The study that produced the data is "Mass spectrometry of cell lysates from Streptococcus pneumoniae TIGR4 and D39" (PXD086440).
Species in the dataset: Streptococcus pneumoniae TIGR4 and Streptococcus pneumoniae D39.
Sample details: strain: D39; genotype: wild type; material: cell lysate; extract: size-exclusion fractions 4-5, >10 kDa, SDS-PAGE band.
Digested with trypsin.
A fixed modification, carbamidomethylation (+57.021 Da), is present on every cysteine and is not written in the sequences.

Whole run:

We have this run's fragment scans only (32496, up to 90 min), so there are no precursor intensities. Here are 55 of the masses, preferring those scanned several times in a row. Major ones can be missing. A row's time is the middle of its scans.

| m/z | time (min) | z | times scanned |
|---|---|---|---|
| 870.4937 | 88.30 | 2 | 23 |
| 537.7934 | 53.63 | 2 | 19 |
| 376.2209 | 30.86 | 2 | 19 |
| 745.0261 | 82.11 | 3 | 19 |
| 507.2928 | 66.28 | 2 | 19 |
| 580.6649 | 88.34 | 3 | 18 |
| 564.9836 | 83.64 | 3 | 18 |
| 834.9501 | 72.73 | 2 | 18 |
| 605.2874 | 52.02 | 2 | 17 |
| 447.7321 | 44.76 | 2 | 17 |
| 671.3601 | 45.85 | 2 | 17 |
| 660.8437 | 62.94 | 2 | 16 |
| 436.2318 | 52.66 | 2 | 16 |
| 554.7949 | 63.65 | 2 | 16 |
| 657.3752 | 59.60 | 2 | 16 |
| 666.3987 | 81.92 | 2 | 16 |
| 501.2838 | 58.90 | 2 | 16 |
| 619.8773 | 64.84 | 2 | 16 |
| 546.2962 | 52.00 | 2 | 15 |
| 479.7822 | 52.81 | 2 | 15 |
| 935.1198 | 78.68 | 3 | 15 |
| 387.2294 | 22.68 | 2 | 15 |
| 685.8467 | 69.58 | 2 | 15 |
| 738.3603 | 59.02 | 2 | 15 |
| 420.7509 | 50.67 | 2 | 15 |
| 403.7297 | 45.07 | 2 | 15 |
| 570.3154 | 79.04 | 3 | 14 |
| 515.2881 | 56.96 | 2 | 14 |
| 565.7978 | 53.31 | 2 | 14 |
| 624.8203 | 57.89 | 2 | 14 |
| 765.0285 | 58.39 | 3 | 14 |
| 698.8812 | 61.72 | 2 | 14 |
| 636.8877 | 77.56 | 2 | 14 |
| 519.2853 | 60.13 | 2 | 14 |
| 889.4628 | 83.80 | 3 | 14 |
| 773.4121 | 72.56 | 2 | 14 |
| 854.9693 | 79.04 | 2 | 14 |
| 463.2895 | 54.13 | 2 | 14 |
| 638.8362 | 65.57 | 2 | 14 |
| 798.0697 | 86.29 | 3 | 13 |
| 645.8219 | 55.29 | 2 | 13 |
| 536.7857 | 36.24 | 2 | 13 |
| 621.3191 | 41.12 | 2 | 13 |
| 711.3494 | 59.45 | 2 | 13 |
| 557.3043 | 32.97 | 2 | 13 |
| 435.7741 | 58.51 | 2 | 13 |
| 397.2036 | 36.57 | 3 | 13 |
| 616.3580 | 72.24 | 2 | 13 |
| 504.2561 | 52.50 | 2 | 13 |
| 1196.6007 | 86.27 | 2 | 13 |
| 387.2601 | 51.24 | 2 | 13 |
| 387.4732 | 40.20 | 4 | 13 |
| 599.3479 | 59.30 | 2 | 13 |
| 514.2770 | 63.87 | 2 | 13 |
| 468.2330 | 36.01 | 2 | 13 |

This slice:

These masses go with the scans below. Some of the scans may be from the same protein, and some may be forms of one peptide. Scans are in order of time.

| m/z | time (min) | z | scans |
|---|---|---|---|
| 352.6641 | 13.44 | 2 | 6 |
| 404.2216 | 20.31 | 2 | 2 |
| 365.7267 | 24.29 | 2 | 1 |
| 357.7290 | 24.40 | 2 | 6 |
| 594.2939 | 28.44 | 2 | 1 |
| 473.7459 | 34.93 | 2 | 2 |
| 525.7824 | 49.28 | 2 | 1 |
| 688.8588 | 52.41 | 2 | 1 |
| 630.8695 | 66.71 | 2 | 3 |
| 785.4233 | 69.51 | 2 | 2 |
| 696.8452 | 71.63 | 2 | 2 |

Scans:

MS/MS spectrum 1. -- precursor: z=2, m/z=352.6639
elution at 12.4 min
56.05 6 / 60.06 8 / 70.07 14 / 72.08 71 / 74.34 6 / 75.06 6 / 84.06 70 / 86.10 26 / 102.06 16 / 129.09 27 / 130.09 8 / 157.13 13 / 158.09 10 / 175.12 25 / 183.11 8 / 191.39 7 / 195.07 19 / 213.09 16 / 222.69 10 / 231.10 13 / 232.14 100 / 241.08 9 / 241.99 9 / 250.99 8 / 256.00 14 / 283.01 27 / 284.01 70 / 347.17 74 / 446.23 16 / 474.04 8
Matches: no peptide assigned

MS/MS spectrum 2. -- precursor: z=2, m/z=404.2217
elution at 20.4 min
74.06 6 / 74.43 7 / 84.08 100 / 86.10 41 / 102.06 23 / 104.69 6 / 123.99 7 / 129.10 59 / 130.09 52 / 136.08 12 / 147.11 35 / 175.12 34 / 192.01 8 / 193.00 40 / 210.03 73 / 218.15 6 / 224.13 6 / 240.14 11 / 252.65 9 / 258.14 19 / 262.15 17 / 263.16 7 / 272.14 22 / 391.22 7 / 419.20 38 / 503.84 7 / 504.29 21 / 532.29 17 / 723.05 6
Matches: no confident match

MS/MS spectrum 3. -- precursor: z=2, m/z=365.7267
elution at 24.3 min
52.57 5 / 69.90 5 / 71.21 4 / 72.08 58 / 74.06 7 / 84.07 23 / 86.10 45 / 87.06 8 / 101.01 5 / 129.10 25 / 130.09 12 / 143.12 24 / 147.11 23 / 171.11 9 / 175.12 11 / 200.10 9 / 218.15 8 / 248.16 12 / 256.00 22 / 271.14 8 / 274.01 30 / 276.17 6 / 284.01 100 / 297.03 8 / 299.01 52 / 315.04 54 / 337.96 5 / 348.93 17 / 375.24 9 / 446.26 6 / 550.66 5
Matches: no reliable match

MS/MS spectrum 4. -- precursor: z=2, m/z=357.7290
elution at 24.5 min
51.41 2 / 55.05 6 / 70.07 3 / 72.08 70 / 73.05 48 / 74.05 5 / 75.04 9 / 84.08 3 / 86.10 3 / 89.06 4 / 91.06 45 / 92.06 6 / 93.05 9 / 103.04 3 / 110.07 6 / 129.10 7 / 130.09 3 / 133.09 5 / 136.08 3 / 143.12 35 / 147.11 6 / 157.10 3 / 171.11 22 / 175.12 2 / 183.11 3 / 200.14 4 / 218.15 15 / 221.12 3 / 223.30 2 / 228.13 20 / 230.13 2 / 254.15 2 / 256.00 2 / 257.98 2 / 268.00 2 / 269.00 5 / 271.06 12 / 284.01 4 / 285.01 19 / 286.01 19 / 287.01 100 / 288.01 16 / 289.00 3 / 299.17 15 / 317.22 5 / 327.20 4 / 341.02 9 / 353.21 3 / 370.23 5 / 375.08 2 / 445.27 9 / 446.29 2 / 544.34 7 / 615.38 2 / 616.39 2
Matches:
1. VAVGAVAK, 0.99
Protein: Chorismate synthase (aroC, Q04JX3)
Labelled peaks:
72.08 → Imm-V
143.12 → a2
171.11 → b2
228.13 → AVG internal
218.15 → y2
445.27 → y5
129.10 → y1-H2O
544.34 → y6
147.11 → y1
317.22 → y3
200.14 → y2-H2O
327.20 → b4
84.08 → Imm-K-NH3
130.09 → y1-NH3
615.38 → y7

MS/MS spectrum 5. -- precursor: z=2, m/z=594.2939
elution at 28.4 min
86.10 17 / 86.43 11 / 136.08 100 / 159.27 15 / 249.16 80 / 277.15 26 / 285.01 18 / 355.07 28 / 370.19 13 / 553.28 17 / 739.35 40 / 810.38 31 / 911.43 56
Matches:
1. YLTAGESHGPR, 0.90
Protein: Chorismate synthase (aroC, Q04JX3)
Labelled peaks:
136.08 → Imm-Y
249.16 → a2
911.43 → y9
739.35 → y7
810.38 → y8
277.15 → b2
553.28 → y5
86.10 → Imm-L/I

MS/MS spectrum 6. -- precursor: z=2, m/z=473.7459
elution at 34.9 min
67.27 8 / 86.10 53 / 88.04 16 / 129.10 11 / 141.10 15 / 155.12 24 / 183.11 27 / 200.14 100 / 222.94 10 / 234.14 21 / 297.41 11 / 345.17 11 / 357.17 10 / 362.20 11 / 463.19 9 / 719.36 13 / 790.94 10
Matches:
1. NIEDIQSK, 0.98
Protein: Nucleoid-associated bacterial family protein (SPD_0911, A0A0H2ZMU3)
Labelled peaks:
200.14 → a2
86.10 → Imm-L/I
234.14 → y2
88.04 → Imm-D
719.36 → y6
345.17 → y3-NH3
129.10 → y1-H2O
362.20 → y3
357.17 → b3

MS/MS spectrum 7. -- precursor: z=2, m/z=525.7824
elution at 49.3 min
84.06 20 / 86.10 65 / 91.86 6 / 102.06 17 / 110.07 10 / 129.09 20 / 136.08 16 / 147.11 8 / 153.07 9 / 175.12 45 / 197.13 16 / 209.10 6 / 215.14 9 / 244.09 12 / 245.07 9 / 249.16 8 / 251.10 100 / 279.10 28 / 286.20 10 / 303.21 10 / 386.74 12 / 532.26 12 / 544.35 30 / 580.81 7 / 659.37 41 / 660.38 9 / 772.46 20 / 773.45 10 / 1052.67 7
Matches:
1. DYIDQIKR, 0.99
Protein: Chorismate synthase (aroC, Q04JX3)
Labelled peaks:
251.10 → a2
86.10 → Imm-L/I
175.12 → y1
659.37 → y5
544.35 → y4
279.10 → b2
772.46 → y6
136.08 → Imm-Y
386.74 → y6²⁺
303.21 → y2

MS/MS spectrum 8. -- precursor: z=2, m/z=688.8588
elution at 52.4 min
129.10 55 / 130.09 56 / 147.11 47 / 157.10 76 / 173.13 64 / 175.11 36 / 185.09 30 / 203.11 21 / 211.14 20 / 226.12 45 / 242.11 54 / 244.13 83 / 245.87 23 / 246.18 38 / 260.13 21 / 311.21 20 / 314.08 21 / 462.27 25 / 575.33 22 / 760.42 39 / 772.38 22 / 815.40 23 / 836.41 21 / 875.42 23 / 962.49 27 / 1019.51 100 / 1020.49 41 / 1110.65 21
Matches:
1. VGSLGSDGQLSEVK selected as M+1, 0.90
Protein: Maltooligosaccharide ABC transporter solute-binding lipoprotein (malX, P59213)
Labelled peaks:
1019.51 → y10
244.13 → b3
157.10 → b2
130.09 → y1-NH3
129.10 → a2
147.11 → y1
226.12 → b3-H2O
760.42 → y7
246.18 → y2
962.49 → y9
575.33 → y5

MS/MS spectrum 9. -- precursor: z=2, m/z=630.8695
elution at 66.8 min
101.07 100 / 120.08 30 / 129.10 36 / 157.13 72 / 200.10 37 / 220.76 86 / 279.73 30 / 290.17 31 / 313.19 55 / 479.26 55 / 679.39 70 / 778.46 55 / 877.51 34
Matches:
1. LAQAVVSINAFK, 0.90
Protein: Chorismate synthase (aroC, Q04JX3)
Labelled peaks:
101.07 → Imm-Q
157.13 → a2
679.39 → y6
313.19 → b3
479.26 → y4
200.10 → AQ internal
129.10 → y1-H2O
877.51 → y8
120.08 → Imm-F

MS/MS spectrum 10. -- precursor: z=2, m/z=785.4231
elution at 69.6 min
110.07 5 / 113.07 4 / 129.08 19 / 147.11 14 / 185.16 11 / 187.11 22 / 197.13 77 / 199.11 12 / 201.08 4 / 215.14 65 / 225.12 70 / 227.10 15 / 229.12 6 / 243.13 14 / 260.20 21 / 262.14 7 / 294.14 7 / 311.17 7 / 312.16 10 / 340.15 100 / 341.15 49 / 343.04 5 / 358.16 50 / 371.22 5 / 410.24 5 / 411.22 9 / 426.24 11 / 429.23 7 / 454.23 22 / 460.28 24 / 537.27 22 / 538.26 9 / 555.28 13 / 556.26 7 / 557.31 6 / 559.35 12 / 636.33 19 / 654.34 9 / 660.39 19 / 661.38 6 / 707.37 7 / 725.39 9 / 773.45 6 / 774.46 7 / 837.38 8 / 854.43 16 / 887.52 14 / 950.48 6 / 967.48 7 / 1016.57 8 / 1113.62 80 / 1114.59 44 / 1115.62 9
Matches:
1. EIDVPENLTVAEIK, 0.99
Protein: Chorismate synthase (aroC, Q04JX3)
Labelled peaks:
340.15 → b3-H2O
1113.62 → y10
197.13 → VP internal
225.12 → b2-H2O
215.14 → a2
358.16 → b3
341.15 → PEN internal
460.28 → y4
454.23 → PENL internal
260.20 → y2
660.39 → y6
227.10 → PE internal
147.11 → y1
887.52 → y8
243.13 → b2
555.28 → PENLT internal
199.11 → PE-CO internal
559.35 → y5
312.16 → DVP internal
1016.57 → y9
557.31 → y10²⁺
229.12 → ID internal
371.22 → y3-H2O

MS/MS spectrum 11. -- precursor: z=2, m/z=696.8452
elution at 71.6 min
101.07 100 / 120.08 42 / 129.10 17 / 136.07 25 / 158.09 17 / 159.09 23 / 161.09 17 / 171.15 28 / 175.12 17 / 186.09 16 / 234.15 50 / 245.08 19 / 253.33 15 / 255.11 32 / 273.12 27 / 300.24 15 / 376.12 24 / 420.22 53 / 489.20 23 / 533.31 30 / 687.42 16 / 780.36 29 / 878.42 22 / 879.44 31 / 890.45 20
Matches:
1. GSQVMDEILWSK, 0.90
Protein: Chorismate synthase (aroC, Q04JX3)
Labelled peaks:
101.07 → Imm-Q
420.22 → y3
234.15 → y2
255.11 → b3-H2O
533.31 → y4
273.12 → b3
376.12 → MDE internal
159.09 → Imm-W
489.20 → MDEI internal
890.45 → y7

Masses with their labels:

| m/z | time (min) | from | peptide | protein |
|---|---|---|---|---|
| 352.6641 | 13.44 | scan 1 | unlabelled | - |
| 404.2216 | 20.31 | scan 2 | unlabelled | - |
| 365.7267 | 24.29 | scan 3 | unlabelled | - |
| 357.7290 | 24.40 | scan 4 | VAVGAVAK | aroC |
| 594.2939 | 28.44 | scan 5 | YLTAGESHGPR | aroC |
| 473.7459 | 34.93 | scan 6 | NIEDIQSK | Nucleoid-associated bacterial family protein (A0A0H2ZMU3) |
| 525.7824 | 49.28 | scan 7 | DYIDQIKR | aroC |
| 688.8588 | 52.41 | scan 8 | VGSLGSDGQLSEVK selected as M+1 | malX |
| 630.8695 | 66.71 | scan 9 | LAQAVVSINAFK | aroC |
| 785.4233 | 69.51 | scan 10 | EIDVPENLTVAEIK | aroC |
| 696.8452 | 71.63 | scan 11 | GSQVMDEILWSK | aroC |

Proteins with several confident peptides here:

- Scans 4, 5, 7, 9, 10 and 11: 6 peptides of Chorismate synthase (aroC, Q04JX3). These scans cover residues 3-13, 140-147, 168-181, 202-209, 243-254 and 269-280 of its 388 residues.